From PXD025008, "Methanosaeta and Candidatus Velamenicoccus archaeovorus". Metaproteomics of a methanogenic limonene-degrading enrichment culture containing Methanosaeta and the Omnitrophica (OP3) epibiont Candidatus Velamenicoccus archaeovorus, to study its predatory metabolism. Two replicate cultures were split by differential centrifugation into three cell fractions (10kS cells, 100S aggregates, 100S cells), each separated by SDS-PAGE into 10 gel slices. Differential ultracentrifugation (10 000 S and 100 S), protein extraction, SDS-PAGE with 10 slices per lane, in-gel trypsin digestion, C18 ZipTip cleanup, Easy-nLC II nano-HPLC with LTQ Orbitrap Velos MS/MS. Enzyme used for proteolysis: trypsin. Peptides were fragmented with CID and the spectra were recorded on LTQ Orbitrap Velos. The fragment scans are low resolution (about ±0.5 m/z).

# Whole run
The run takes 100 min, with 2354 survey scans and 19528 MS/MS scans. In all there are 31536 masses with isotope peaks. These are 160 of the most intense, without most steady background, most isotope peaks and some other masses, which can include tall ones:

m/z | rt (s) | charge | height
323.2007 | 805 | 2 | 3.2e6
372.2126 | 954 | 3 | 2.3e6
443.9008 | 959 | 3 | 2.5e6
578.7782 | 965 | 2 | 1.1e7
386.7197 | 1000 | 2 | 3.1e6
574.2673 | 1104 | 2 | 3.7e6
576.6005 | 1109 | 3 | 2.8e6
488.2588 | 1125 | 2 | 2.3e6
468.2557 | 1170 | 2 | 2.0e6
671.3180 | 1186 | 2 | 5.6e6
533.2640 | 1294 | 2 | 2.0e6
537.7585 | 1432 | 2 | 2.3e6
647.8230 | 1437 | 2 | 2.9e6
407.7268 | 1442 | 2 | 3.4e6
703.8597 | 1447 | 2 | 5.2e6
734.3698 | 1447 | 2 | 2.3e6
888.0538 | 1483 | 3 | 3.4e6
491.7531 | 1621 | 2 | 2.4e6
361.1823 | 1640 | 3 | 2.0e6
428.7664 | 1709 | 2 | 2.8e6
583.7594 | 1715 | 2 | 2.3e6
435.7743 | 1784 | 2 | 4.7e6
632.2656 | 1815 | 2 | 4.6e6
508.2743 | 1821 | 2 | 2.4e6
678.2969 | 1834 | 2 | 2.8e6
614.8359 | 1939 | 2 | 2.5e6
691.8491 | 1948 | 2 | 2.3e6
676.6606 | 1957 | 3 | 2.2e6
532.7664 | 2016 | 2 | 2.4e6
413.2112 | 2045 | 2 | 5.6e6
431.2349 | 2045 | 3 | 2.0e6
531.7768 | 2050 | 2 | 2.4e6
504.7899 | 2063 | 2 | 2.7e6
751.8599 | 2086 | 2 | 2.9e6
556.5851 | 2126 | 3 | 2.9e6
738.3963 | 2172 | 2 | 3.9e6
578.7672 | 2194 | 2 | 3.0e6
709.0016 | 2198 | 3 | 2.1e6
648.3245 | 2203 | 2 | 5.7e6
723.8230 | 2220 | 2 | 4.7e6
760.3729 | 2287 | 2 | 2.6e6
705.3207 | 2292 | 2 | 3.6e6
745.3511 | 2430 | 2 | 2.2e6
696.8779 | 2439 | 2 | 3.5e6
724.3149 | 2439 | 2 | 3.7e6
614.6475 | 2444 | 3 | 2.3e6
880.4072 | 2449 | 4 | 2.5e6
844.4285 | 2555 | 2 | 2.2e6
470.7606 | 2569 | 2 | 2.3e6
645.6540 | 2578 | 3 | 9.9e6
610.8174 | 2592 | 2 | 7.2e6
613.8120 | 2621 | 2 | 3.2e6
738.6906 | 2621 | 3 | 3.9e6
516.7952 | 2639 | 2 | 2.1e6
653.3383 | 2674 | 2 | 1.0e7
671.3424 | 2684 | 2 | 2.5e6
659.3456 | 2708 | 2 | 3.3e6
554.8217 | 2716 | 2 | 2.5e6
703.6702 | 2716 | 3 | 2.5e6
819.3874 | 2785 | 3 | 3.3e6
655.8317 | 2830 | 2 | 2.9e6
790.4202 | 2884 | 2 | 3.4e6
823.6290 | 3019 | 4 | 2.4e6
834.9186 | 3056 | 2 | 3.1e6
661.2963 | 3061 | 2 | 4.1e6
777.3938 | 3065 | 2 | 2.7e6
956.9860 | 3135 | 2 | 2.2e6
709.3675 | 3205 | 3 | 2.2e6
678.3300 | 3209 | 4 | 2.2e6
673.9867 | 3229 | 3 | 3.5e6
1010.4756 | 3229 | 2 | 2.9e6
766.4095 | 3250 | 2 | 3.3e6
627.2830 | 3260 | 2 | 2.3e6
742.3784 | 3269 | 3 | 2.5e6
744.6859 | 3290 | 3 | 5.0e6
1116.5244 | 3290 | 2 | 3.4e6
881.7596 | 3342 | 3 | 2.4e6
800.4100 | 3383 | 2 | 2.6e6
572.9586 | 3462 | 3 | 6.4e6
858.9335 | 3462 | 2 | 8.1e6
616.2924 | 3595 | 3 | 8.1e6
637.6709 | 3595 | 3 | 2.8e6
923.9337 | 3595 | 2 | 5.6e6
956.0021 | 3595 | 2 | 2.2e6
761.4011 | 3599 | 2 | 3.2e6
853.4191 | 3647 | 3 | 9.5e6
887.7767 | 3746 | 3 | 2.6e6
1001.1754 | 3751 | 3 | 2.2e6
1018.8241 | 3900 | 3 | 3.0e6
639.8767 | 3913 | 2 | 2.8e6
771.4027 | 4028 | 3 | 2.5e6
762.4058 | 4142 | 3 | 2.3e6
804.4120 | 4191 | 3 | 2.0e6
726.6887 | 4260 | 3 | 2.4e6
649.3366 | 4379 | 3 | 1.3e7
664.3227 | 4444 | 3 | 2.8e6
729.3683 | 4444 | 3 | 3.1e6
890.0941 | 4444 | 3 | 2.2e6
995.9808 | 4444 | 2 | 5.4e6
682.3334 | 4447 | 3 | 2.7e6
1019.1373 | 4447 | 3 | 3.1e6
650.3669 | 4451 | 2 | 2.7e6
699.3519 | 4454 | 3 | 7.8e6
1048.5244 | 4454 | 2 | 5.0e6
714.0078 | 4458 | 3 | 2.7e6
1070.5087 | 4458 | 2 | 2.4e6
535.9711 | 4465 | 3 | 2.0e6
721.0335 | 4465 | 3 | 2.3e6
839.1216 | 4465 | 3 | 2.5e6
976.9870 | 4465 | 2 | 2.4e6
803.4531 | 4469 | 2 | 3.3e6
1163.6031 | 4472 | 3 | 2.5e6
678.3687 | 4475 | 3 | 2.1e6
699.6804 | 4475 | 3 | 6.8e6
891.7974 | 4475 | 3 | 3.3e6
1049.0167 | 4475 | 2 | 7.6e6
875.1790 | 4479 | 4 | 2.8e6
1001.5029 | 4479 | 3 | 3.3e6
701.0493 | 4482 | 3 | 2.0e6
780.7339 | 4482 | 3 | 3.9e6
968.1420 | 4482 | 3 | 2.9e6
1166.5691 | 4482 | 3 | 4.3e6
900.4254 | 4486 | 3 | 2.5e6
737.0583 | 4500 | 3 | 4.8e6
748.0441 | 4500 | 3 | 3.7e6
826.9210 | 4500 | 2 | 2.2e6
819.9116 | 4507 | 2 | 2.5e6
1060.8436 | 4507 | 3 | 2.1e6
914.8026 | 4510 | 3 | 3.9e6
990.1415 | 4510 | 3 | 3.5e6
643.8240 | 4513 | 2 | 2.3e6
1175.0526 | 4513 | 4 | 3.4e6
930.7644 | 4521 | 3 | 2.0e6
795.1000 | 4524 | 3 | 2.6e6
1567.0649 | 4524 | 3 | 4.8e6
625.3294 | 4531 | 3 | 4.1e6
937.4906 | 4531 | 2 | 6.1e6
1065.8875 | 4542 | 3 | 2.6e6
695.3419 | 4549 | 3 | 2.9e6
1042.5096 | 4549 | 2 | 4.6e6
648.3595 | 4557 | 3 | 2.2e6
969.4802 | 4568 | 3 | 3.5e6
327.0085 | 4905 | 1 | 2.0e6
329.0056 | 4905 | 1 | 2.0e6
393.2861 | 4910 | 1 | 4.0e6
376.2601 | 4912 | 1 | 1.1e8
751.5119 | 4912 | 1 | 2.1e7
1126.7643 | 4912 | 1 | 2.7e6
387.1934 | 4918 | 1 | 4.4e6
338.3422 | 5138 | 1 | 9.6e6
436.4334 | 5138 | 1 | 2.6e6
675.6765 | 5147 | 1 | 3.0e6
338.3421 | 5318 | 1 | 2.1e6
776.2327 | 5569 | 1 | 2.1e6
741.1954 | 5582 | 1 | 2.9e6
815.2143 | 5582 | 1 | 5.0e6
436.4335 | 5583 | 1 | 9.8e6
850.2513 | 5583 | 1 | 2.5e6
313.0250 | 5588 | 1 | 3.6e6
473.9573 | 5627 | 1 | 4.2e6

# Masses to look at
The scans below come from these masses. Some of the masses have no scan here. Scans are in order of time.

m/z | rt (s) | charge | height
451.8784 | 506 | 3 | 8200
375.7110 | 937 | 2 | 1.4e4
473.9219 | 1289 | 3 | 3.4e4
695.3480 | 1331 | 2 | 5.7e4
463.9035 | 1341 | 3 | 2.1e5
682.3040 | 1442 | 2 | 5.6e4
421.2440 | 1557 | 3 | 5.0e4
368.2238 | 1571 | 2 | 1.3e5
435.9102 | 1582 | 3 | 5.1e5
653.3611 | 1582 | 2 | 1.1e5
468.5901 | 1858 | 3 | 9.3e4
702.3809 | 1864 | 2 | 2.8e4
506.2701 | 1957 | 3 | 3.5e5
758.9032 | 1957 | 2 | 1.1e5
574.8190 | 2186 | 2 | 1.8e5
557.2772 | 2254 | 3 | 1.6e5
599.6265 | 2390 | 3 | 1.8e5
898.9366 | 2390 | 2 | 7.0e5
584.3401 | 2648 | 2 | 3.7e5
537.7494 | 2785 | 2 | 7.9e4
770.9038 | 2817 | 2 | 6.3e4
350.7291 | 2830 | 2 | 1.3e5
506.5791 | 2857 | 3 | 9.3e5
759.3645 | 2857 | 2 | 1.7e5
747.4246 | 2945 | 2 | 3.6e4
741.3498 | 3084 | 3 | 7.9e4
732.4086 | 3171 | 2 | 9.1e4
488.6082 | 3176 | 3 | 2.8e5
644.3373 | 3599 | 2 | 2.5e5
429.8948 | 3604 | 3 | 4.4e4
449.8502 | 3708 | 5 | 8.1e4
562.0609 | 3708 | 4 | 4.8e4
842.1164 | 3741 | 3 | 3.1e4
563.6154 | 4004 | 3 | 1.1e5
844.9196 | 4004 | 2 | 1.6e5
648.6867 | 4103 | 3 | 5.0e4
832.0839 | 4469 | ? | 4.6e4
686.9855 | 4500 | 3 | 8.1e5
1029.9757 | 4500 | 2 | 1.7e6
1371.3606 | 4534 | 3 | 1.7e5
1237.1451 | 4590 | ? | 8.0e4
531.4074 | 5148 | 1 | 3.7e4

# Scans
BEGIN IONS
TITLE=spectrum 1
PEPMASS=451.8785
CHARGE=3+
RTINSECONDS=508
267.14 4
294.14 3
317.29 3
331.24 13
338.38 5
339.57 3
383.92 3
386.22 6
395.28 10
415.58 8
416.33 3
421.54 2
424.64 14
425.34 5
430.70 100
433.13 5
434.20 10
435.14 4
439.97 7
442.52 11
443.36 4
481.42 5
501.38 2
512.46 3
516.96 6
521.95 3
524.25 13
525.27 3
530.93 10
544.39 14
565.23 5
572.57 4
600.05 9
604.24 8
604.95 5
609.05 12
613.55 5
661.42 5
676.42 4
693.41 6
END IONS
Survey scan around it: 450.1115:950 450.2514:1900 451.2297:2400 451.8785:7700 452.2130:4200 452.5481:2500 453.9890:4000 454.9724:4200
Labelled peaks: 294.14 = y2 +M(ox)K, 565.23 = y5 +DGV, 693.41 = y6 +Q, 415.58 = y7++ +H, 544.39 = y10++ +SGI, 609.05 = y11++ +E, 267.14 = b2 +HE, 524.25 = b5 +SGI, 661.42 = b6 +H, 331.24 = b6++, 395.28 = b7++ +Q, 481.42 = b9++ +DG, 530.93 = b10++ +V, 604.24 = b11++ +M(ox), 600.05 = y11-H2O++, 525.27 = b5 13C
Top hit: HESGIHQDGVM(ox)K
Conf.: secure

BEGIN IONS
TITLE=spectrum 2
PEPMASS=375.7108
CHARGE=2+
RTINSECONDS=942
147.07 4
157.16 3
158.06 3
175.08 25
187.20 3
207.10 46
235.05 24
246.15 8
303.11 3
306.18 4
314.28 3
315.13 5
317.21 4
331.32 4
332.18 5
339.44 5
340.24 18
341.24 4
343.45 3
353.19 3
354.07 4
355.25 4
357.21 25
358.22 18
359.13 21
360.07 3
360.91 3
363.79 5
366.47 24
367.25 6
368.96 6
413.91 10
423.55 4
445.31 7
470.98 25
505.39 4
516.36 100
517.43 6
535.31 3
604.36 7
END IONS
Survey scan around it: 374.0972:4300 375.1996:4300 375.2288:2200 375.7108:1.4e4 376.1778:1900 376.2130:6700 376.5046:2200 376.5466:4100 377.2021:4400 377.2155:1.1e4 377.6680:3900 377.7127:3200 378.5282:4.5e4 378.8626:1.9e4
Labelled peaks: 147.07 = y1 +K, 246.15 = y2 +V, 317.21 = y3 +A, 445.31 = y4 +Q, 516.36 = y5 +A, 235.05 = b2 +SF, 306.18 = b3 +A, 505.39 = b5 +QA, 604.36 = b6 +V, 207.10 = a2, 366.47 = precursor-H2O++, 517.43 = y5 13C
Top hit: SFAQAVK
Conf.: secure

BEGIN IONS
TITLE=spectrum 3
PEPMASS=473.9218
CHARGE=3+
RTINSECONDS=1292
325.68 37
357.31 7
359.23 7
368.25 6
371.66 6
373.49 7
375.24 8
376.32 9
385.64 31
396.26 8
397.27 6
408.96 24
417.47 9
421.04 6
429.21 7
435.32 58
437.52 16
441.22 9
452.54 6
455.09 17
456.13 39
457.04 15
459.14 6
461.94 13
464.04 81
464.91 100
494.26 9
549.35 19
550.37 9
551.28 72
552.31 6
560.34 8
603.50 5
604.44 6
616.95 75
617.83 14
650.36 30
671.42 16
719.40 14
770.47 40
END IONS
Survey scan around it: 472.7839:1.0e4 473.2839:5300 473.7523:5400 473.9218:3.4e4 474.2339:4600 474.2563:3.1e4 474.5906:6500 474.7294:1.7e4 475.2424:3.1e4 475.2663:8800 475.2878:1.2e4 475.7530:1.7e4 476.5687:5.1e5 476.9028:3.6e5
Labelled peaks: 494.26 = y4, 551.28 = y5 +G, 650.36 = y6 +V, 325.68 = y6++, 375.24 = y7++ +V, 603.50 = y12++, 671.42 = b7, 770.47 = b8 +V, 385.64 = b8++, 435.32 = b9++ +V, 464.04 = b10++ +G, 552.31 = y5 13C
Top hit: TIKGEAAVVGEM(ox)AK
Conf.: probable

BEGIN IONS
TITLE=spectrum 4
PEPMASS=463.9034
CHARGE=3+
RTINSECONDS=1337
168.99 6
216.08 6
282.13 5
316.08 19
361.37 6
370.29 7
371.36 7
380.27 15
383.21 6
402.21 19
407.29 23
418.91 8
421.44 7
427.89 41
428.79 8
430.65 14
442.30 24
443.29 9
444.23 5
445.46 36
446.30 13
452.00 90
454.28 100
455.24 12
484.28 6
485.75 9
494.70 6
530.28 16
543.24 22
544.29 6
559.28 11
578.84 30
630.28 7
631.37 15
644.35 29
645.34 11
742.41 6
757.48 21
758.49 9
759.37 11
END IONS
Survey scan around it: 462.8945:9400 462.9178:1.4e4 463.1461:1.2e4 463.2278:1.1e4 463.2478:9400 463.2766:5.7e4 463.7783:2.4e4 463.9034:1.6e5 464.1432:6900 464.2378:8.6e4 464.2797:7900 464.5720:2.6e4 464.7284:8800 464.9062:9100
Labelled peaks: 402.21 = y3 +NLR, 530.28 = y4 +Q, 631.37 = y5 +T, 216.08 = b2 +SK, 559.28 = b5 +DID, 630.28 = b6 +A, 759.37 = b7 +E, 380.27 = b7++, 430.65 = b8++ +T, 494.70 = b9++ +Q, 407.29 = y7-H2O++, 578.84 = y10-H2O++, 371.36 = b7-H2O++, 485.75 = b9-H2O++, 316.08 = b6++ or y5++, 543.24 = b10-NH3++ or b10-H2O++
Top hit: SKDIDAETQNLR
Conf.: secure

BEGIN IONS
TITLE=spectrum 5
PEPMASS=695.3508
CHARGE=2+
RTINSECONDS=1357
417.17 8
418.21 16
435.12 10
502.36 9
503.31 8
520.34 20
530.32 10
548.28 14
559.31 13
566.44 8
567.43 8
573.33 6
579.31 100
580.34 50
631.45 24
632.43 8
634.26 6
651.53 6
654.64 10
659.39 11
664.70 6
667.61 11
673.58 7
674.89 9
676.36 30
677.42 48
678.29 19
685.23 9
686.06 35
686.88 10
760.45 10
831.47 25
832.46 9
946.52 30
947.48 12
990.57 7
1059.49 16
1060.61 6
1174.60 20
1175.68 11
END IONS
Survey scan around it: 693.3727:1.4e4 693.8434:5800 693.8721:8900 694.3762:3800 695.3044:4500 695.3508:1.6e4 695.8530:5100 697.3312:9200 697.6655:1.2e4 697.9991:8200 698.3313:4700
Same neutral mass as scan 4, in a different charge state and at about the same time. Recurring here: that scan's b5, y4 and y5.
Labelled peaks: 530.32 = y4, 631.45 = y5 +T, 760.45 = y6 +E, 831.47 = y7 +A, 946.52 = y8 +D, 1059.49 = y9 +I, 1174.60 = y10 +D, 559.31 = b5, 686.06 = precursor-H2O++, 632.43 = y5 13C, 832.46 = y7 13C, 947.48 = y8 13C, 1060.61 = y9 13C, 1175.68 = y10 13C
Top hit: SKDIDAETQNLR
Conf.: secure

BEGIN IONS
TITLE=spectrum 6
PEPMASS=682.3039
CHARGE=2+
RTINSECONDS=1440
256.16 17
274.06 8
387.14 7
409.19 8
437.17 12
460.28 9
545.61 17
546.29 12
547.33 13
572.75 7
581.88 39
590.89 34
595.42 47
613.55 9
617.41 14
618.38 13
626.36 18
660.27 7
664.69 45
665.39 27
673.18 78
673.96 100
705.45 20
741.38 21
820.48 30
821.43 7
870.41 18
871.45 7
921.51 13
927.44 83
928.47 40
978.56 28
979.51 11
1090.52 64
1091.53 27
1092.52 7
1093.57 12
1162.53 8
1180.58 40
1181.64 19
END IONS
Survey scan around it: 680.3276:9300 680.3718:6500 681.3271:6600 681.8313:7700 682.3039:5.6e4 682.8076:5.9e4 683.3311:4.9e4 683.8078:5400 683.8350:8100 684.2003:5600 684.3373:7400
Labelled peaks: 626.36 = y5, 741.38 = y6 +D, 870.41 = y7 +E, 927.44 = y8 +G, 1090.52 = y9 +Y, 595.42 = y10++ +V, 274.06 = b3 +SSV, 437.17 = b4 +Y, 256.16 = b3-H2O, 409.19 = a4, 673.18 = precursor-H2O++, 871.45 = y7 13C, 928.47 = y8 13C, 1091.53 = y9 13C
Top hit: SSVYGEDTNTYK
Conf.: secure

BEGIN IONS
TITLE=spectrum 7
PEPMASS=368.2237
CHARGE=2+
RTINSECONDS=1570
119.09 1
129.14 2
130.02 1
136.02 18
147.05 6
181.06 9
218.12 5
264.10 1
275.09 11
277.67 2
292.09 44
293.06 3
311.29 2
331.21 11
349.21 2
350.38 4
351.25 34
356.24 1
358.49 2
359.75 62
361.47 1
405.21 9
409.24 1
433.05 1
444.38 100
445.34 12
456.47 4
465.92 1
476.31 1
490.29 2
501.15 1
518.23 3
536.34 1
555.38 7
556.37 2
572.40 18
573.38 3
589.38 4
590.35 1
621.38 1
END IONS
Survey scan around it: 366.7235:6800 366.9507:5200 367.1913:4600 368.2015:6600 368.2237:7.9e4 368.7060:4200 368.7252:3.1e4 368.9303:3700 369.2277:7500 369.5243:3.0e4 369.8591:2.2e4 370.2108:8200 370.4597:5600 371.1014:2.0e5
Labelled peaks: 147.05 = y1 +K, 218.12 = y2 +A, 331.21 = y3 +I, 444.38 = y4 +L, 292.09 = b3 +AGY, 405.21 = b4 +L, 518.23 = b5 +I, 275.09 = b3-NH3, 490.29 = a5, 136.02 = Y immonium, 445.34 = y4 13C
Top hit: AGYLIAK
Conf.: secure

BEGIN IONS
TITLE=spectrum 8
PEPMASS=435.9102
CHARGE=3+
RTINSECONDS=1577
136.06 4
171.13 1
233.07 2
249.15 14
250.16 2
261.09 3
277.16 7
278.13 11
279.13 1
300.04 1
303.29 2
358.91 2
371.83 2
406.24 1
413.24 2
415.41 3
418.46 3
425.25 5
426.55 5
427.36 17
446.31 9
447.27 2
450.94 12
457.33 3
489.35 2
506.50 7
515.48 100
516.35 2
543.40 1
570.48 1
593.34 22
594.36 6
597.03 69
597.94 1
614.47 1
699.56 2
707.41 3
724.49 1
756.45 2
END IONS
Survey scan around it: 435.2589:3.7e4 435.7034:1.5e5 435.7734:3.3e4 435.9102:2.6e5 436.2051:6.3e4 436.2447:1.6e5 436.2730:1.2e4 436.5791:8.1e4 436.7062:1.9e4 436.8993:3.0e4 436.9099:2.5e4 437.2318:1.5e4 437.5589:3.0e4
Labelled peaks: 303.29 = y2 +QR, 489.35 = y4 +GE, 358.91 = y6++ +VK, 415.41 = y7++ +I, 450.94 = y8++ +A, 515.48 = y9++ +E, 597.03 = y10++ +Y, 277.16 = b2 +IY, 249.15 = a2, 136.06 = Y immonium
Top hit: IYEAIVKGEQR
Conf.: secure

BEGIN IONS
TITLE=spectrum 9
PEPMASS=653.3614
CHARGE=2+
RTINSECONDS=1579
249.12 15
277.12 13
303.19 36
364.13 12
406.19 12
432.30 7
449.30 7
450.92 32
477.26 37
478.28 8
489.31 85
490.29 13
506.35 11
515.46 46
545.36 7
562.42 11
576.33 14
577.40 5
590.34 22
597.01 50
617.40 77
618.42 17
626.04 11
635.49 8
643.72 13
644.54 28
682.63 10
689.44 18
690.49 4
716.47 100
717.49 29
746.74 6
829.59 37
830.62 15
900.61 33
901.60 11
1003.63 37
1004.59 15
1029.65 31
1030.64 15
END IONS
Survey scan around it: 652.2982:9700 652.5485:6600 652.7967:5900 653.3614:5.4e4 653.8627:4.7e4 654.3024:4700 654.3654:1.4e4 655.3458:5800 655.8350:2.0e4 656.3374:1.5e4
The same neutral mass as scan 8, in a different charge state and at about the same time. Recurring here: that scan's b2, y2, y4, y8++, y9++ and y10++.
Labelled peaks: 303.19 = y2 +QR, 432.30 = y3 +E, 489.31 = y4 +G, 617.40 = y5 +K, 716.47 = y6 +V, 829.59 = y7 +I, 900.61 = y8 +A, 450.92 = y8++, 1029.65 = y9 +E, 515.46 = y9++, 597.01 = y10++ +Y, 277.12 = b2 +IY, 406.19 = b3 +E, 477.26 = b4 +A, 590.34 = b5 +I, 689.44 = b6 +V, 1003.63 = b9 +KGE, 506.35 = y9-H2O++, 249.12 = a2, 449.30 = a4, 562.42 = a5, 644.54 = precursor-H2O++, 478.28 = b4 13C, 490.29 = y4 13C, 618.42 = y5 13C, 690.49 = b6 13C, 717.49 = y6 13C, 830.62 = y7 13C, 901.60 = y8 13C, 1004.59 = b9 13C, 1030.64 = y9 13C
Top hit: IYEAIVKGEQR
Conf.: secure

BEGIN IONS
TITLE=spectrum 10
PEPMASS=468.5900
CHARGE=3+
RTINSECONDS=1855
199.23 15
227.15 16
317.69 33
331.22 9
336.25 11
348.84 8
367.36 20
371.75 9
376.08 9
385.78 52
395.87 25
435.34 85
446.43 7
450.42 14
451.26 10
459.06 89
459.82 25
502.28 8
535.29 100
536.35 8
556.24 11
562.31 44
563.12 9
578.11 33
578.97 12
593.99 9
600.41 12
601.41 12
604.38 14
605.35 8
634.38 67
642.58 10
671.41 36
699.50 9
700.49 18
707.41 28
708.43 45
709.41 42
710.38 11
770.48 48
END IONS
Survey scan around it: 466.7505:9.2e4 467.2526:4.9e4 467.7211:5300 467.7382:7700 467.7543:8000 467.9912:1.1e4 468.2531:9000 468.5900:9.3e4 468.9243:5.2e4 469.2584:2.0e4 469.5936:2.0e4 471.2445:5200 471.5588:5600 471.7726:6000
Against scan 3, the neutral mass is about 16.00 Da lighter. Shared peaks include that scan's b7, b8, b8++ and b9++. Shifted by that mass, divided by the ion's charge: that scan's y5 to 535.29, y6 to 634.38, y6++ to 317.69, y7++ to 367.36.
Labelled peaks: 535.29 = y5, 634.38 = y6 +V, 317.69 = y6++, 367.36 = y7++ +V, 600.41 = b6, 671.41 = b7 +A, 336.25 = b7++, 770.48 = b8 +V, 385.78 = b8++, 435.34 = b9++ +V, 593.99 = b12++ +GEM, 331.22 = y3-H2O, 536.35 = y5 13C
Top hit: TIKGEAAVVGEMAK
Conf.: secure

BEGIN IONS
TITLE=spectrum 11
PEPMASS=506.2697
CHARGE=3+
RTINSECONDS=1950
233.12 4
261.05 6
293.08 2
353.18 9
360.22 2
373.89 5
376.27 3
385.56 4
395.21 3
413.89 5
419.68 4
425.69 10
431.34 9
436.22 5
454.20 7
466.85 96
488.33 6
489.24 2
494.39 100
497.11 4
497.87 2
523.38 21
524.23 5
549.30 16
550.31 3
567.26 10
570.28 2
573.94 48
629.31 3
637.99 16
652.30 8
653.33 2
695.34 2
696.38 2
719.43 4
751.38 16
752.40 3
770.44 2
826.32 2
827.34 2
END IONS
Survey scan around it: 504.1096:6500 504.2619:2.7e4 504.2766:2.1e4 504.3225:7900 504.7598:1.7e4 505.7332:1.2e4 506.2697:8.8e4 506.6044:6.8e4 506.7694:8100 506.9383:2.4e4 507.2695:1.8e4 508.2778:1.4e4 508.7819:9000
Labelled peaks: 373.89 = y7++, 431.34 = y8++ +D, 466.85 = y9++ +A, 523.38 = y10++ +I, 573.94 = y11++ +T, 637.99 = y12++ +Q, 425.69 = y12+++, 570.28 = y5-H2O, 353.18 = b3-H2O, 454.20 = b4-H2O, 567.26 = b5-H2O, 549.30 = b11-H2O++
Top hit: ELQTIADSADAVKR
Conf.: probable

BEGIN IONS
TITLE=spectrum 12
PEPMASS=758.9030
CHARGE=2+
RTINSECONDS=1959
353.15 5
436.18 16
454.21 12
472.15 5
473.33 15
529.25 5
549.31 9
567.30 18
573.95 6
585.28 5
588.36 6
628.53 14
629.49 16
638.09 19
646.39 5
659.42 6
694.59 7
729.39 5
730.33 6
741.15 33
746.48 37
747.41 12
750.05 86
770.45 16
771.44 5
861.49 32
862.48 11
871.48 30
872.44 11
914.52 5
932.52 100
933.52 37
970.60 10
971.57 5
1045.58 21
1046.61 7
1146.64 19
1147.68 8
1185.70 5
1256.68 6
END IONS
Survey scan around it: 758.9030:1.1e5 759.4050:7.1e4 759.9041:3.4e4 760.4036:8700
Labelled peaks: 473.33 = y4, 588.36 = y5 +D, 659.42 = y6 +A, 746.48 = y7 +S, 861.49 = y8 +D, 932.52 = y9 +A, 1045.58 = y10 +I, 1146.64 = y11 +T, 573.95 = y11++, 638.09 = y12++ +Q, 694.59 = y13++ +L, 472.15 = b4, 585.28 = b5 +I, 771.44 = b7 +AD, 729.39 = y7-NH3, 914.52 = y9-H2O, 1256.68 = y12-H2O, 353.15 = b3-H2O, 454.21 = b4-H2O, 567.30 = b5-H2O, 750.05 = precursor-H2O++, 747.41 = y7 13C, 862.48 = y8 13C, 933.52 = y9 13C, 1046.61 = y10 13C, 1147.68 = y11 13C
Top hit: ELQTIADSADAVKR
Conf.: secure

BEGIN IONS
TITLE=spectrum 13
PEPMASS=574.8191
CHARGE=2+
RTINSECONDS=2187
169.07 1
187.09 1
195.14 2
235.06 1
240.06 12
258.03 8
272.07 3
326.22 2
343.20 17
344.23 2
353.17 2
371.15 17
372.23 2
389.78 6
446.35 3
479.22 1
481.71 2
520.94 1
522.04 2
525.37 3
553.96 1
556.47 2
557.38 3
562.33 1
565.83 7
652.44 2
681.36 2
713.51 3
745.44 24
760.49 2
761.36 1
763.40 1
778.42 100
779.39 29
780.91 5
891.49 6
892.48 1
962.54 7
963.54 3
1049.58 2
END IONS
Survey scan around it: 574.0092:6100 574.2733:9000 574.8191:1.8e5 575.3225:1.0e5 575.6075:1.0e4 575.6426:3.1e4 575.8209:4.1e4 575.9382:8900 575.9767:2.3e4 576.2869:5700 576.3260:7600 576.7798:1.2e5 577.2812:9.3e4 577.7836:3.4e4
Labelled peaks: 479.22 = y4, 778.42 = y7 +PTT, 389.78 = y7++, 891.49 = y8 +L, 446.35 = y8++, 962.54 = y9 +A, 525.37 = y10++ +S, 371.15 = b4, 760.49 = y7-H2O, 240.06 = b3-H2O, 652.44 = b7-H2O, 343.20 = a4, 565.83 = precursor-H2O++, 372.23 = b4 13C, 779.39 = y7 13C, 892.48 = y8 13C, 963.54 = y9 13C
Top hit: VSALPTTFGQK
Conf.: secure

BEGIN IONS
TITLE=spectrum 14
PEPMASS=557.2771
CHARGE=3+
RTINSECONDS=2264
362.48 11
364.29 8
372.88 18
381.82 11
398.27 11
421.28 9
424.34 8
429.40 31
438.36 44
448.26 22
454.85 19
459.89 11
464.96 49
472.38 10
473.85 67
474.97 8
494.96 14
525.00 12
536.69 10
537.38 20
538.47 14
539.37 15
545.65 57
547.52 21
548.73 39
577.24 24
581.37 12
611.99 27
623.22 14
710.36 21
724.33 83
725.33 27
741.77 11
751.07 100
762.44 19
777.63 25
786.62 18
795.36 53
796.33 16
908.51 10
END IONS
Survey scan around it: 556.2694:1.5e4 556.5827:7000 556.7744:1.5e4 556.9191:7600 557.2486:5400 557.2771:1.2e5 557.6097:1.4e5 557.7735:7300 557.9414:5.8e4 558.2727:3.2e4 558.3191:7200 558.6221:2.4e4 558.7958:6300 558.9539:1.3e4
Labelled peaks: 448.26 = y4, 381.82 = y7++ +AQD, 438.36 = y8++ +L, 494.96 = y9++ +L, 545.65 = y10++ +T, 581.37 = b6, 795.36 = b8 +TL, 398.27 = b8++, 908.51 = b9 +L, 454.85 = b9++, 611.99 = b12++ +AQD, 762.44 = y7 or b15++, 796.33 = b8 13C
Top hit: PADTPVTLLAQDEDGK
Conf.: favoured

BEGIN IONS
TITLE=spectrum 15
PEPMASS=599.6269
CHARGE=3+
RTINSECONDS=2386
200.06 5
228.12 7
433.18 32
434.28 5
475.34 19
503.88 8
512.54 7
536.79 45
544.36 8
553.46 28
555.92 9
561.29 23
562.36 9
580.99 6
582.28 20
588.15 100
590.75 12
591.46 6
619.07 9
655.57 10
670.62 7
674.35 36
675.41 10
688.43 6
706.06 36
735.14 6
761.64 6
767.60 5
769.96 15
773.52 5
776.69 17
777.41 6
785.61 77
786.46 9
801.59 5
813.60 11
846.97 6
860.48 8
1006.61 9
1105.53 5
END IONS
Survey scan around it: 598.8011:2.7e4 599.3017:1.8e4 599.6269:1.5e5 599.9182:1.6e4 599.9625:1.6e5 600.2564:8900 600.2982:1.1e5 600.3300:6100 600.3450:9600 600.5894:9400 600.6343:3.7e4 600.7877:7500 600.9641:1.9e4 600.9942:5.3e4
Labelled peaks: 433.18 = y4, 561.29 = y5 +Q, 674.35 = y6 +L, 773.52 = y7 +V, 860.48 = y8 +S, 555.92 = y10++ +SY, 670.62 = y13++ +AGT, 735.14 = y14++ +E, 785.61 = y15++ +T, 228.12 = b2 +NI, 619.07 = b12++, 1105.53 = b11-H2O, 553.46 = b11-H2O++, 200.06 = a2, 503.88 = b10-H2O++ or y9-NH3++, 434.28 = y4 13C, 675.41 = y6 13C
Top hit: NITEAGTSYSVLQGNDK
Conf.: secure

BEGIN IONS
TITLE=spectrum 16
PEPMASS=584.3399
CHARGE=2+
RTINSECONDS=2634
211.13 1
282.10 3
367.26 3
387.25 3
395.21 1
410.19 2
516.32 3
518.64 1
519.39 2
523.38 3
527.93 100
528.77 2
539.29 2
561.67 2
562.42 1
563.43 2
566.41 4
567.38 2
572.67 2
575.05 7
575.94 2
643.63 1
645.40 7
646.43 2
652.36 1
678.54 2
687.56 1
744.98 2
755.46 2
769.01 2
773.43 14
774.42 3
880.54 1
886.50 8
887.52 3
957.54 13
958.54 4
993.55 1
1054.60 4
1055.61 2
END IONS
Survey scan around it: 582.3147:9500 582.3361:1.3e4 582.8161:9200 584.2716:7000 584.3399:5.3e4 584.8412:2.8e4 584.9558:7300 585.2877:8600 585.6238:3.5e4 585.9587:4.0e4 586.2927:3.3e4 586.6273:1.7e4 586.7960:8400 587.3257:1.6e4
Labelled peaks: 387.25 = y3 +VLR, 516.32 = y4 +E, 645.40 = y5 +E, 773.43 = y6 +Q, 886.50 = y7 +L, 957.54 = y8 +A, 1054.60 = y9 +P, 527.93 = y9++, 282.10 = b3 +IPA, 523.38 = b5 +LQ, 652.36 = b6 +E, 993.55 = b9 +EVL, 367.26 = a4, 646.43 = y5 13C, 774.42 = y6 13C, 887.52 = y7 13C, 958.54 = y8 13C, 1055.61 = y9 13C
Top hit: IPALQEEVLR
Conf.: secure

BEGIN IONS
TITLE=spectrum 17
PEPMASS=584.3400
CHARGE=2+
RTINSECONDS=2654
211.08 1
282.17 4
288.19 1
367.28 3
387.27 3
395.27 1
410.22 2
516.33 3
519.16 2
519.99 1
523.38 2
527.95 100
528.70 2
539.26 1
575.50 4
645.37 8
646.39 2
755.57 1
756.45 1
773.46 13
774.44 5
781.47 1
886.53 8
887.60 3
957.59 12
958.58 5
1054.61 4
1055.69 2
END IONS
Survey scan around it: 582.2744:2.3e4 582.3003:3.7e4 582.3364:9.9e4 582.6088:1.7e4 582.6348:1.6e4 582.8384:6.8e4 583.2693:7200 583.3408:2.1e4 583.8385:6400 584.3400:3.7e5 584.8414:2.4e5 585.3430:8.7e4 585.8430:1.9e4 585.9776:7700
The same precursor as scan 16 and at about the same time. The peaks in common include scan 16's y3, y4, y5, y6, y7, y8, y9 and y9++.
Labelled peaks: 288.19 = y2 +LR, 387.27 = y3 +V, 516.33 = y4 +E, 645.37 = y5 +E, 773.46 = y6 +Q, 886.53 = y7 +L, 957.59 = y8 +A, 1054.61 = y9 +P, 527.95 = y9++, 282.17 = b3 +IPA, 395.27 = b4 +L, 523.38 = b5 +Q, 781.47 = b7 +EE, 367.28 = a4, 575.50 = precursor-H2O++, 646.39 = y5 13C, 774.44 = y6 13C, 887.60 = y7 13C, 958.58 = y8 13C, 1055.69 = y9 13C
Top hit: IPALQEEVLR
Conf.: secure

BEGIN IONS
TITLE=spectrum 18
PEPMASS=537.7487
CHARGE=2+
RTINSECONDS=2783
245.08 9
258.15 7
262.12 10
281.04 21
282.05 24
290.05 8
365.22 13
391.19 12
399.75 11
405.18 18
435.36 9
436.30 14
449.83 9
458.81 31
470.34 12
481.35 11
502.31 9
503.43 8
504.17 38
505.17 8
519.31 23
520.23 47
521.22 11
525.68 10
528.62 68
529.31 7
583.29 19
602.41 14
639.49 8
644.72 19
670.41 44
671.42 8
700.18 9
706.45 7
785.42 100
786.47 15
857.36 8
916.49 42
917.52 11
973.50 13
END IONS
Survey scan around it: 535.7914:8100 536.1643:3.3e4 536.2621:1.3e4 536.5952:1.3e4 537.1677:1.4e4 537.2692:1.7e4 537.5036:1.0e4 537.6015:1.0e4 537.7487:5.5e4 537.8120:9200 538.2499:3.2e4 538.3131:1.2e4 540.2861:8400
Labelled peaks: 365.22 = y3 +FAK, 436.30 = y4 +A, 583.29 = y5 +F, 670.41 = y6 +S, 785.42 = y7 +D, 916.49 = y8 +M, 458.81 = y8++, 973.50 = y9 +G, 290.05 = b3 +TGM, 405.18 = b4 +D, 857.36 = b8, 262.12 = a3, 528.62 = precursor-H2O++, 671.42 = y6 13C, 786.47 = y7 13C, 917.52 = y8 13C
Top hit: TGMDSFAFAK
Conf.: secure

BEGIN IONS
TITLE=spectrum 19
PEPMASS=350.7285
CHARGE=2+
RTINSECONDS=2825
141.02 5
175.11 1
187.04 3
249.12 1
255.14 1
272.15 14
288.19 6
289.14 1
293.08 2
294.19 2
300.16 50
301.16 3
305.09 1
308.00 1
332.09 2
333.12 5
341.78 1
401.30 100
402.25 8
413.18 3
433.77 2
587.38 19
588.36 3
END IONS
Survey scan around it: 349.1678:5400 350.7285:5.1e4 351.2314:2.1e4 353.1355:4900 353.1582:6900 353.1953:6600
Labelled peaks: -
Top hit: unknown

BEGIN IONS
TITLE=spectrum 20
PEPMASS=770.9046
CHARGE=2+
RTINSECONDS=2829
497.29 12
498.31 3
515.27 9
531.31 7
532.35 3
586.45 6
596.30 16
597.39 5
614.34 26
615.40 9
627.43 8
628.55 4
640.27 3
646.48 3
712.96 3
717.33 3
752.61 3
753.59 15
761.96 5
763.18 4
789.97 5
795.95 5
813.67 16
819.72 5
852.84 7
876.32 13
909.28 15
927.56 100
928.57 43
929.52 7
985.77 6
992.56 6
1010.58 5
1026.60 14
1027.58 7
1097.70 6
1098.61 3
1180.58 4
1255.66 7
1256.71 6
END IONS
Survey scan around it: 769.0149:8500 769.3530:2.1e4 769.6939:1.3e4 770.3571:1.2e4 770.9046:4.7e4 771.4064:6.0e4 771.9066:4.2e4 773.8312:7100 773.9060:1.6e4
Labelled peaks: 531.31 = y5, 646.48 = y6 +D, 717.33 = y7 +A, 927.56 = y9 +PI, 1026.60 = y10 +V, 1097.70 = y11 +A, 1255.66 = y13 +SA, 515.27 = b5, 614.34 = b6 +V, 1010.58 = b10, 497.29 = b5-H2O, 596.30 = b6-H2O, 992.56 = b10-H2O, 586.45 = a6, 761.96 = precursor-H2O++, 532.35 = y5 13C, 597.39 = b6-H2O 13C, 615.40 = b6 13C, 928.57 = y9 13C, 1027.58 = y10 13C, 1098.61 = y11 13C, 1256.71 = y13 13C
Top hit: WVSAAVPIADPETGK
Conf.: secure

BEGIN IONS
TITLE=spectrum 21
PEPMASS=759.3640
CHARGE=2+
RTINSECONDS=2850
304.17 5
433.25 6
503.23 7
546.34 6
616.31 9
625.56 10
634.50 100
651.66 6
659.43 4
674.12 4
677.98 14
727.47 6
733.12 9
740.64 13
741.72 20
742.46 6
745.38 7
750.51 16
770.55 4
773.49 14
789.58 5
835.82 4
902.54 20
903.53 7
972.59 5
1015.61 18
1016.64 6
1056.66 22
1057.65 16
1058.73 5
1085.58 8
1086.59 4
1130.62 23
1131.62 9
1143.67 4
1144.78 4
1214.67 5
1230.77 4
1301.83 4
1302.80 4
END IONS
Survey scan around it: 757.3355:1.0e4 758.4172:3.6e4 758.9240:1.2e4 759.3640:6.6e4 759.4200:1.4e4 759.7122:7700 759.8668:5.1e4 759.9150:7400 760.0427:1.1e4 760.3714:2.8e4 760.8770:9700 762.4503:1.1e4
Labelled peaks: 304.17 = y2 +ER, 433.25 = y3 +E, 546.34 = y4 +I, 659.43 = y5 +L, 773.49 = y6 +N, 902.54 = y7 +E, 1015.61 = y8 +L, 1130.62 = y9 +D, 634.50 = y10++ +H, 677.98 = y11++ +S, 503.23 = b4, 616.31 = b5 +L, 745.38 = b6 +E, 972.59 = b8 +NL, 1085.58 = b9 +I, 1214.67 = b10 +E, 625.56 = y10-H2O++, 727.47 = b6-H2O, 750.51 = precursor-H2O++, 903.53 = y7 13C, 1016.64 = y8 13C, 1086.59 = b9 13C, 1131.62 = y9 13C
Top hit: YSHDLENLIEER
Conf.: secure

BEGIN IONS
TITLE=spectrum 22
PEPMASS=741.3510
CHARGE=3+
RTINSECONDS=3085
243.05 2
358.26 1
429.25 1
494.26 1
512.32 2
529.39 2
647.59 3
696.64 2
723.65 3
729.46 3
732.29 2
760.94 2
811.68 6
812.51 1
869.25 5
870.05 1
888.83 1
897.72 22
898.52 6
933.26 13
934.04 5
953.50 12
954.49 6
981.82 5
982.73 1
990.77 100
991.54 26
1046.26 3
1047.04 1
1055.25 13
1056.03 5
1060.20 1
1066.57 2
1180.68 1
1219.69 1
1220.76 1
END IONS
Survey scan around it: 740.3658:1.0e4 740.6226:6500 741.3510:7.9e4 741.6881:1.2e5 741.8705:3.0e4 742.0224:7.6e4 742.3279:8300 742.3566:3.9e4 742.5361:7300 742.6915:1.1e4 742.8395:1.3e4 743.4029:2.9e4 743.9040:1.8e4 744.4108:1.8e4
Labelled peaks: 696.64 = y11++, 811.68 = y13++ +TE, 869.25 = y14++ +D, 897.72 = y15++ +G, 933.26 = y16++ +A, 990.77 = y17++ +D, 1055.25 = y18++ +E, 243.05 = b2 +IE, 429.25 = b4 +DA
Top hit: IEDAGDTEFLSGQQVDRWR
Conf.: secure

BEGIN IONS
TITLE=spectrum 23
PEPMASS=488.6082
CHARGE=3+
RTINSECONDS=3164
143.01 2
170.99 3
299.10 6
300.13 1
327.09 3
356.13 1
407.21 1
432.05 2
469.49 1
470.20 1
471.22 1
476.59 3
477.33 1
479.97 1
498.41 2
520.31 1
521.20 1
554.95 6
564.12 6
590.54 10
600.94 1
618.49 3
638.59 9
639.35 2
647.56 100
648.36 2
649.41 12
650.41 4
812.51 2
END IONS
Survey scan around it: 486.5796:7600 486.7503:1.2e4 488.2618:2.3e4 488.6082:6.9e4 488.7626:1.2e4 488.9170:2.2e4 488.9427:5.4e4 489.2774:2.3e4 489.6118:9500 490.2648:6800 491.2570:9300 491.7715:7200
Labelled peaks: 498.41 = y8++, 554.95 = y9++ +I, 590.54 = y10++ +A, 647.56 = y11++ +N, 432.05 = y11+++, 170.99 = b2 +GI, 638.59 = y11-H2O++
Top hit: GINAIYDKLTEVK
Conf.: probable

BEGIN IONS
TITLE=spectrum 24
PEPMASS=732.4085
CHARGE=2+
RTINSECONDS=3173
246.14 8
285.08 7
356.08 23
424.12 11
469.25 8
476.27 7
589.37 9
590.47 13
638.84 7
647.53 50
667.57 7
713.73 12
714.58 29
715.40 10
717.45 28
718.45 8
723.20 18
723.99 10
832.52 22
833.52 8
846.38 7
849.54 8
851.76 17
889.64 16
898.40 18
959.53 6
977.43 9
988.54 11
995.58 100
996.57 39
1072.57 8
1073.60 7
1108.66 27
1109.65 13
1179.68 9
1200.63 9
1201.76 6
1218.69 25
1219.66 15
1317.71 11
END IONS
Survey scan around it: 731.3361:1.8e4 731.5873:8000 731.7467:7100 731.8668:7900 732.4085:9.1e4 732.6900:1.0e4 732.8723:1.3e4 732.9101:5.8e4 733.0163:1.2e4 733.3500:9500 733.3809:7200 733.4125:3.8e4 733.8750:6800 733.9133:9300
Labelled peaks: 246.14 = y2 +VK, 476.27 = y4 +TE, 589.37 = y5 +L, 717.45 = y6 +K, 832.52 = y7 +D, 995.58 = y8 +Y, 1108.66 = y9 +I, 1179.68 = y10 +A, 590.47 = y10++, 647.53 = y11++ +N, 285.08 = b3 +GIN, 356.08 = b4 +A, 469.25 = b5 +I, 988.54 = b9, 1218.69 = b11 +TE, 1317.71 = b12 +V, 1072.57 = b10-NH3, 1200.63 = b11-H2O, 718.45 = y6 13C, 833.52 = y7 13C, 996.57 = y8 13C, 1073.60 = b10-NH3 13C, 1109.65 = y9 13C, 1219.66 = b11 13C
Top hit: GINAIYDKLTEVK
Conf.: secure

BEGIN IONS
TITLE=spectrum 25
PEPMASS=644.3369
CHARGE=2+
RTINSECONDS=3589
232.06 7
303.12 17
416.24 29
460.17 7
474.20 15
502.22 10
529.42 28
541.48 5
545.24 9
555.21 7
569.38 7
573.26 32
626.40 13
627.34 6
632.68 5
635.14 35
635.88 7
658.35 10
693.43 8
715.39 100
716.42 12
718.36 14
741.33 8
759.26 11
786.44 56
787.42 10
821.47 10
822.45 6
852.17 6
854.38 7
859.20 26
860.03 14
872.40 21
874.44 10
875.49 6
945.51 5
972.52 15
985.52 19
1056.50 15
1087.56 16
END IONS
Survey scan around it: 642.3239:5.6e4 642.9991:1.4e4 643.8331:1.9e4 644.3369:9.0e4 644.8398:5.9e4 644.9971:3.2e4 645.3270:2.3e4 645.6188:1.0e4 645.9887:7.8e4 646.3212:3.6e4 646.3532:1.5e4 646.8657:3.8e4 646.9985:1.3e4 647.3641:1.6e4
Labelled peaks: 232.06 = y2 +GR, 303.12 = y3 +A, 416.24 = y4 +L, 529.42 = y5 +I, 658.35 = y6 +E, 715.39 = y7 +G, 786.44 = y8 +A, 972.52 = y9 +W, 1087.56 = y10 +D, 502.22 = b4, 573.26 = b5 +A, 759.26 = b7 +GE, 872.40 = b8 +I, 985.52 = b9 +L, 1056.50 = b10 +A, 555.21 = b5-H2O, 741.33 = b7-H2O, 854.38 = b8-H2O, 474.20 = a4, 545.24 = a5, 635.14 = precursor-H2O++, 716.42 = y7 13C, 787.42 = y8 13C
Top hit: LSDWAGEILAGR
Conf.: secure

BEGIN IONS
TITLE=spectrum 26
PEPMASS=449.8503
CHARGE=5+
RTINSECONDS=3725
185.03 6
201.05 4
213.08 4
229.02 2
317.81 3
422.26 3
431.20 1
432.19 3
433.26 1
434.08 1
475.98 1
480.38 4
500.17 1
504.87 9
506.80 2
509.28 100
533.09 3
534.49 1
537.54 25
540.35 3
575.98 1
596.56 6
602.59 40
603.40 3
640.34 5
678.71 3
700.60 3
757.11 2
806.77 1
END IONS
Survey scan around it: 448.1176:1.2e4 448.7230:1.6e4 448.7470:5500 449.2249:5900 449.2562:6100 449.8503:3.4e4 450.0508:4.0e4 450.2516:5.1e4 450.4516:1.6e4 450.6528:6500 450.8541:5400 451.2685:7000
Labelled peaks: 422.26 = y3 +FKK, 317.81 = y5++ +LV, 602.59 = y15+++, 213.08 = b2 +VI, 185.03 = a2
Top hit: VIDIWTHTTDKVSDLVFKK
Conf.: probable

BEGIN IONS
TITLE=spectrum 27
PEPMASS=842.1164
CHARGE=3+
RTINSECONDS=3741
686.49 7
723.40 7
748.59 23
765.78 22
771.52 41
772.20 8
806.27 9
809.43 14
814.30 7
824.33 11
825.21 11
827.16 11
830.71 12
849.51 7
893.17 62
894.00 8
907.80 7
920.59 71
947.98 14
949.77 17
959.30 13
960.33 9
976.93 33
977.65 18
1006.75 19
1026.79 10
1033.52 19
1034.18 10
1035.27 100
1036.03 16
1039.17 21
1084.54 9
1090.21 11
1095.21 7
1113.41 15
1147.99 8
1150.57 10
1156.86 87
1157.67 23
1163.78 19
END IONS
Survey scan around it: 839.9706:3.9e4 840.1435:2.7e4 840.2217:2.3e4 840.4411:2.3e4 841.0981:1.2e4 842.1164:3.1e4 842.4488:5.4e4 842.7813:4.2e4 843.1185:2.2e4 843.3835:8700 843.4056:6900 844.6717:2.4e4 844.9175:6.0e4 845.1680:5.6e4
Labelled peaks: 959.30 = y9, 748.59 = y14++, 806.27 = y15++ +D, 849.51 = y16++ +S, 893.17 = y17++ +S, 949.77 = y18++ +L, 1006.75 = y19++ +N, 1035.27 = y20++ +G, 1084.54 = y21++ +V, 1113.41 = y22++ +G, 1156.86 = y23++ +S, 771.52 = y23+++, 809.43 = b9-H2O or y24+++, 960.33 = y9 13C
Top hit: VLSGVGNLSSDGRPILGLDAEDLAR
Conf.: probable

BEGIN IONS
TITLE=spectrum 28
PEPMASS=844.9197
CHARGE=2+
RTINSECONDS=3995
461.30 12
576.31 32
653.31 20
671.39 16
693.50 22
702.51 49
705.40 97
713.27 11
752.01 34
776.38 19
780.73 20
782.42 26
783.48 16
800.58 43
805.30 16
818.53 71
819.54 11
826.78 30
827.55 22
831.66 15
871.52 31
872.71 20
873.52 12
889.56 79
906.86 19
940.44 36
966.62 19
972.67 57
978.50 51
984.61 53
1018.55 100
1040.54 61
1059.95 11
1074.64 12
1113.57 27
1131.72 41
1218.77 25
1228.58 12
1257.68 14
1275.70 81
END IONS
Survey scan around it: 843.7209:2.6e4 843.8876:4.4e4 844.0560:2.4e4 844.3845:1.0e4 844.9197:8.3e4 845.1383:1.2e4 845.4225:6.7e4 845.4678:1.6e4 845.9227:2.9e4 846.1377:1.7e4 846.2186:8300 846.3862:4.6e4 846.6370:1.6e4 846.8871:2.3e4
Labelled peaks: 461.30 = y4, 576.31 = y5 +D, 705.40 = y6 +E, 818.53 = y7 +I, 889.56 = y8 +A, 1018.55 = y9 +E, 1131.72 = y10 +L, 1218.77 = y11 +S, 1275.70 = y12 +G, 702.51 = y13++ +Q, 752.01 = y14++ +V, 671.39 = b7, 871.52 = b9 +EA, 984.61 = b10 +I, 1113.57 = b11 +E, 1228.58 = b12 +D, 1257.68 = y12-H2O, 693.50 = y13-H2O++, 653.31 = b7-H2O, 782.42 = b8-H2O, 966.62 = b10-H2O, 819.54 = y7 13C, 872.71 = b9 13C
Top hit: ADVQGSLEAIEDSLNK
Conf.: secure

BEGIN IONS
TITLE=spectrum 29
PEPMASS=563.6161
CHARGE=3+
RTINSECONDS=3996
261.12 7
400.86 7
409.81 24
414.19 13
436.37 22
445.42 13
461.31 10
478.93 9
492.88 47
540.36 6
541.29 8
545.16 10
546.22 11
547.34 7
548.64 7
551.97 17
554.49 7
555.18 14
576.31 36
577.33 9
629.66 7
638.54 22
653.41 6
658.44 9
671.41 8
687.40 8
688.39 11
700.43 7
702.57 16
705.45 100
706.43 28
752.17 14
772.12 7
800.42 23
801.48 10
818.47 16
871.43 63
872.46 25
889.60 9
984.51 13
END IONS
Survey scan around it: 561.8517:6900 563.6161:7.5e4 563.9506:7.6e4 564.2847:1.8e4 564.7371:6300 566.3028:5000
Same neutral mass as scan 28, in a different charge state and at about the same time. The peaks in common include scan 28's b10, y4, y5, y6, y7, y8, y13++ and y14++.
Labelled peaks: 261.12 = y2 +NK, 461.31 = y4 +SL, 576.31 = y5 +D, 705.45 = y6 +E, 818.47 = y7 +I, 409.81 = y7++, 889.60 = y8 +A, 445.42 = y8++, 638.54 = y12++, 702.57 = y13++ +Q, 752.17 = y14++ +V, 414.19 = b4, 671.41 = b7 +GSL, 400.86 = b8++ +E, 871.43 = b9 +A, 984.51 = b10 +I, 492.88 = b10++, 658.44 = b13++ +EDS, 772.12 = b15++ +LN, 687.40 = y6-H2O, 688.39 = y6-NH3, 540.36 = b6-H2O, 541.29 = b6-NH3, 653.41 = b7-H2O, 436.37 = b9++ or y8-H2O++, 577.33 = y5 13C, 706.43 = y6 13C, 872.46 = b9 13C
Top hit: ADVQGSLEAIEDSLNK
Conf.: secure

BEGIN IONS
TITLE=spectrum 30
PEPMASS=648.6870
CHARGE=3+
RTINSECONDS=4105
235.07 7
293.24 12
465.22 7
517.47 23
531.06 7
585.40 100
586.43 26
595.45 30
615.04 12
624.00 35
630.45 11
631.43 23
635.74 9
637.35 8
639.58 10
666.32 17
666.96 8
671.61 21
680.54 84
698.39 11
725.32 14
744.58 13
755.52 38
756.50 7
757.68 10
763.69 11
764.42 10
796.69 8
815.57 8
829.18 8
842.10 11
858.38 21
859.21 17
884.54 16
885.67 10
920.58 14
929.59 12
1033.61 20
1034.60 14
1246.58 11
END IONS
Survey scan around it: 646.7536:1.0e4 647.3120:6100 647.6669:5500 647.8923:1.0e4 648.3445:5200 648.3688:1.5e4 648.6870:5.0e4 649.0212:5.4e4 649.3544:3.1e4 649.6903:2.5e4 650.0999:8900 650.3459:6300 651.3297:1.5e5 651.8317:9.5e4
Labelled peaks: 585.40 = y5, 293.24 = y5++, 698.39 = y6 +L, 755.52 = y7 +G, 884.54 = y8 +E, 858.38 = b8, 465.22 = b9++ +A, 531.06 = b10++ +M, 595.45 = b11++ +E, 1246.58 = b12 +G, 624.00 = b12++, 680.54 = b13++ +L, 829.18 = b16++ +PVT, 615.04 = b12-H2O++, 671.61 = b13-H2O++, 586.43 = y5 13C, 756.50 = y7 13C
Top hit: SDIKATLEAMEGLPVTIR
Conf.: probable

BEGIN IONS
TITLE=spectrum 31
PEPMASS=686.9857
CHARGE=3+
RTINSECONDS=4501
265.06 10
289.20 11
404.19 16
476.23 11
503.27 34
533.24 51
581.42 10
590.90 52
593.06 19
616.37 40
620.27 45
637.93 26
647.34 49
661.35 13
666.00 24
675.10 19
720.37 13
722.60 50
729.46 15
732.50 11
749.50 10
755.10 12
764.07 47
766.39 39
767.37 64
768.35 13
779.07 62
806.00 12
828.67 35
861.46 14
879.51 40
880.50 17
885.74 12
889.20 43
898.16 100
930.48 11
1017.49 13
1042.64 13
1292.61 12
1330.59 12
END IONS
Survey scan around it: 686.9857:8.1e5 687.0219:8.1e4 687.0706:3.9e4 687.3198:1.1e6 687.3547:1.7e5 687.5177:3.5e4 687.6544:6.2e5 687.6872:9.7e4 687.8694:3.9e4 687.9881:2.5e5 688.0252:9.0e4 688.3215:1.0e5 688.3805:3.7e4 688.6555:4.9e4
Labelled peaks: 476.23 = y4, 533.24 = y5 +G, 620.27 = y6 +S, 767.37 = y7 +F, 930.48 = y8 +Y, 1017.49 = y9 +S, 590.90 = y10++ +Y, 732.50 = y13++ +GLI, 806.00 = y14++ +F, 898.16 = y16++ +PS, 265.06 = b2 +YT, 766.39 = b7, 879.51 = b8 +I, 1042.64 = b9 +Y, 1292.61 = b11 +SY, 720.37 = b12++ +F, 764.07 = b13++ +S, 885.74 = b16++ +GDA, 861.46 = b8-H2O, 637.93 = b11-H2O++, 755.10 = b13-H2O++, 768.35 = y7 13C, 880.50 = b8 13C
Top hit: YTPSFGLIYSYFSGDADR
Conf.: secure

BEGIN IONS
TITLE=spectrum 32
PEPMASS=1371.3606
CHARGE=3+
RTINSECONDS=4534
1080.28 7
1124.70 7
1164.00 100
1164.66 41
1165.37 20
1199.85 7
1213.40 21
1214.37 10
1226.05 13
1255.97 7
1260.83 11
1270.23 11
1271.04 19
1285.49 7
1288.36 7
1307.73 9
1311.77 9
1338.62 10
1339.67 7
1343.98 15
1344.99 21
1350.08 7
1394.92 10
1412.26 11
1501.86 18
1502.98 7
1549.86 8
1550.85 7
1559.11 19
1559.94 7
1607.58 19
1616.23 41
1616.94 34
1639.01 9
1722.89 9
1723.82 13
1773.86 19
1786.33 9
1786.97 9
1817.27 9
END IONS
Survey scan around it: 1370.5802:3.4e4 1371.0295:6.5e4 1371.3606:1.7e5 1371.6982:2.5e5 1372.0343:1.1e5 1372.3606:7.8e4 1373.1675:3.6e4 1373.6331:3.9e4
Labelled peaks: 1124.70 = y11, 1338.62 = y13 +LT, 1639.01 = y17, 1164.00 = y24++, 1213.40 = y25++ +V, 1271.04 = y26++ +N(deam), 1394.92 = y28++ +TM(ox), 1501.86 = y30++ +DV, 1559.11 = y31++ +D, 1616.23 = y32++ +N, 1723.82 = y34++ +DV, 1773.86 = y35++ +T, 1817.27 = y36++ +S, 1307.73 = b25-H2O++ or b12-NH3, 1339.67 = y13 13C
Top hit: IFAFSTDVNDDVTM(ox)N(deam)VPATSLFASAAALTHNATLAVVATK
Conf.: uncertain
Competing matches: IFAFSTDVNDDVTM(ox)NVPATSLFASAAALTHN(deam)ATLAVVATK (outside chance); IFAFSTDVNDDVTM(ox)NVPATSLFASAAALTHNATLAVVATK isolated at M+1 (outside chance); IFAFSTDVN(deam)DDVTM(ox)NVPATSLFASAAALTHNATLAVVATK (outside chance)

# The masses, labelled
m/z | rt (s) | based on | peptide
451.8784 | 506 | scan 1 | HESGIHQDGVM(ox)K
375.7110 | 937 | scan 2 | SFAQAVK
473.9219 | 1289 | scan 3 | TIKGEAAVVGEM(ox)AK
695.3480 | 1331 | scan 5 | SKDIDAETQNLR
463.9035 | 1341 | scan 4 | SKDIDAETQNLR
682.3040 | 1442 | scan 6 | SSVYGEDTNTYK
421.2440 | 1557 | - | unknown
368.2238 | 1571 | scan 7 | AGYLIAK
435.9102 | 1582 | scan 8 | IYEAIVKGEQR
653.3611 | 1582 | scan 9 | IYEAIVKGEQR
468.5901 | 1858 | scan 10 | TIKGEAAVVGEMAK
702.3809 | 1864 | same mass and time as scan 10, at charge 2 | TIKGEAAVVGEMAK
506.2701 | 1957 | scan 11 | ELQTIADSADAVKR
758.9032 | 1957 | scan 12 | ELQTIADSADAVKR
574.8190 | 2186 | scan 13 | VSALPTTFGQK
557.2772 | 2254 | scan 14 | PADTPVTLLAQDEDGK (uncertain)
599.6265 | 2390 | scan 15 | NITEAGTSYSVLQGNDK
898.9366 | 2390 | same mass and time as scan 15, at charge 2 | NITEAGTSYSVLQGNDK
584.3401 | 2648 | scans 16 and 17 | IPALQEEVLR
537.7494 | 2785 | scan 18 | TGMDSFAFAK
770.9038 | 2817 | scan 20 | WVSAAVPIADPETGK
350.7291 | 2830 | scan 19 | unknown
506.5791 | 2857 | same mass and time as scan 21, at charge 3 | YSHDLENLIEER
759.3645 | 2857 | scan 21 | YSHDLENLIEER
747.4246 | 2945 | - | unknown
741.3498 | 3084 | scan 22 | IEDAGDTEFLSGQQVDRWR
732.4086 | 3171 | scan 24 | GINAIYDKLTEVK
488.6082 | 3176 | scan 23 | GINAIYDKLTEVK
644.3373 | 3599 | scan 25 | LSDWAGEILAGR
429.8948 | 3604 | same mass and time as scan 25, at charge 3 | LSDWAGEILAGR
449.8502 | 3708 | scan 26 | VIDIWTHTTDKVSDLVFKK
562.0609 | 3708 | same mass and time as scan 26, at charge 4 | VIDIWTHTTDKVSDLVFKK
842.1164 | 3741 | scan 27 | VLSGVGNLSSDGRPILGLDAEDLAR
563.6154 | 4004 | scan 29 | ADVQGSLEAIEDSLNK
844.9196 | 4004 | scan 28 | ADVQGSLEAIEDSLNK
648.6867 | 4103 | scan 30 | SDIKATLEAMEGLPVTIR
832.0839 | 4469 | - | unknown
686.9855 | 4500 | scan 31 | YTPSFGLIYSYFSGDADR
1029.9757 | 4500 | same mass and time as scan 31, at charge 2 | YTPSFGLIYSYFSGDADR
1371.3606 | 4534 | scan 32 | IFAFSTDVNDDVTM(ox)N(deam)VPATSLFASAAALTHNATLAVVATK (only a guess)
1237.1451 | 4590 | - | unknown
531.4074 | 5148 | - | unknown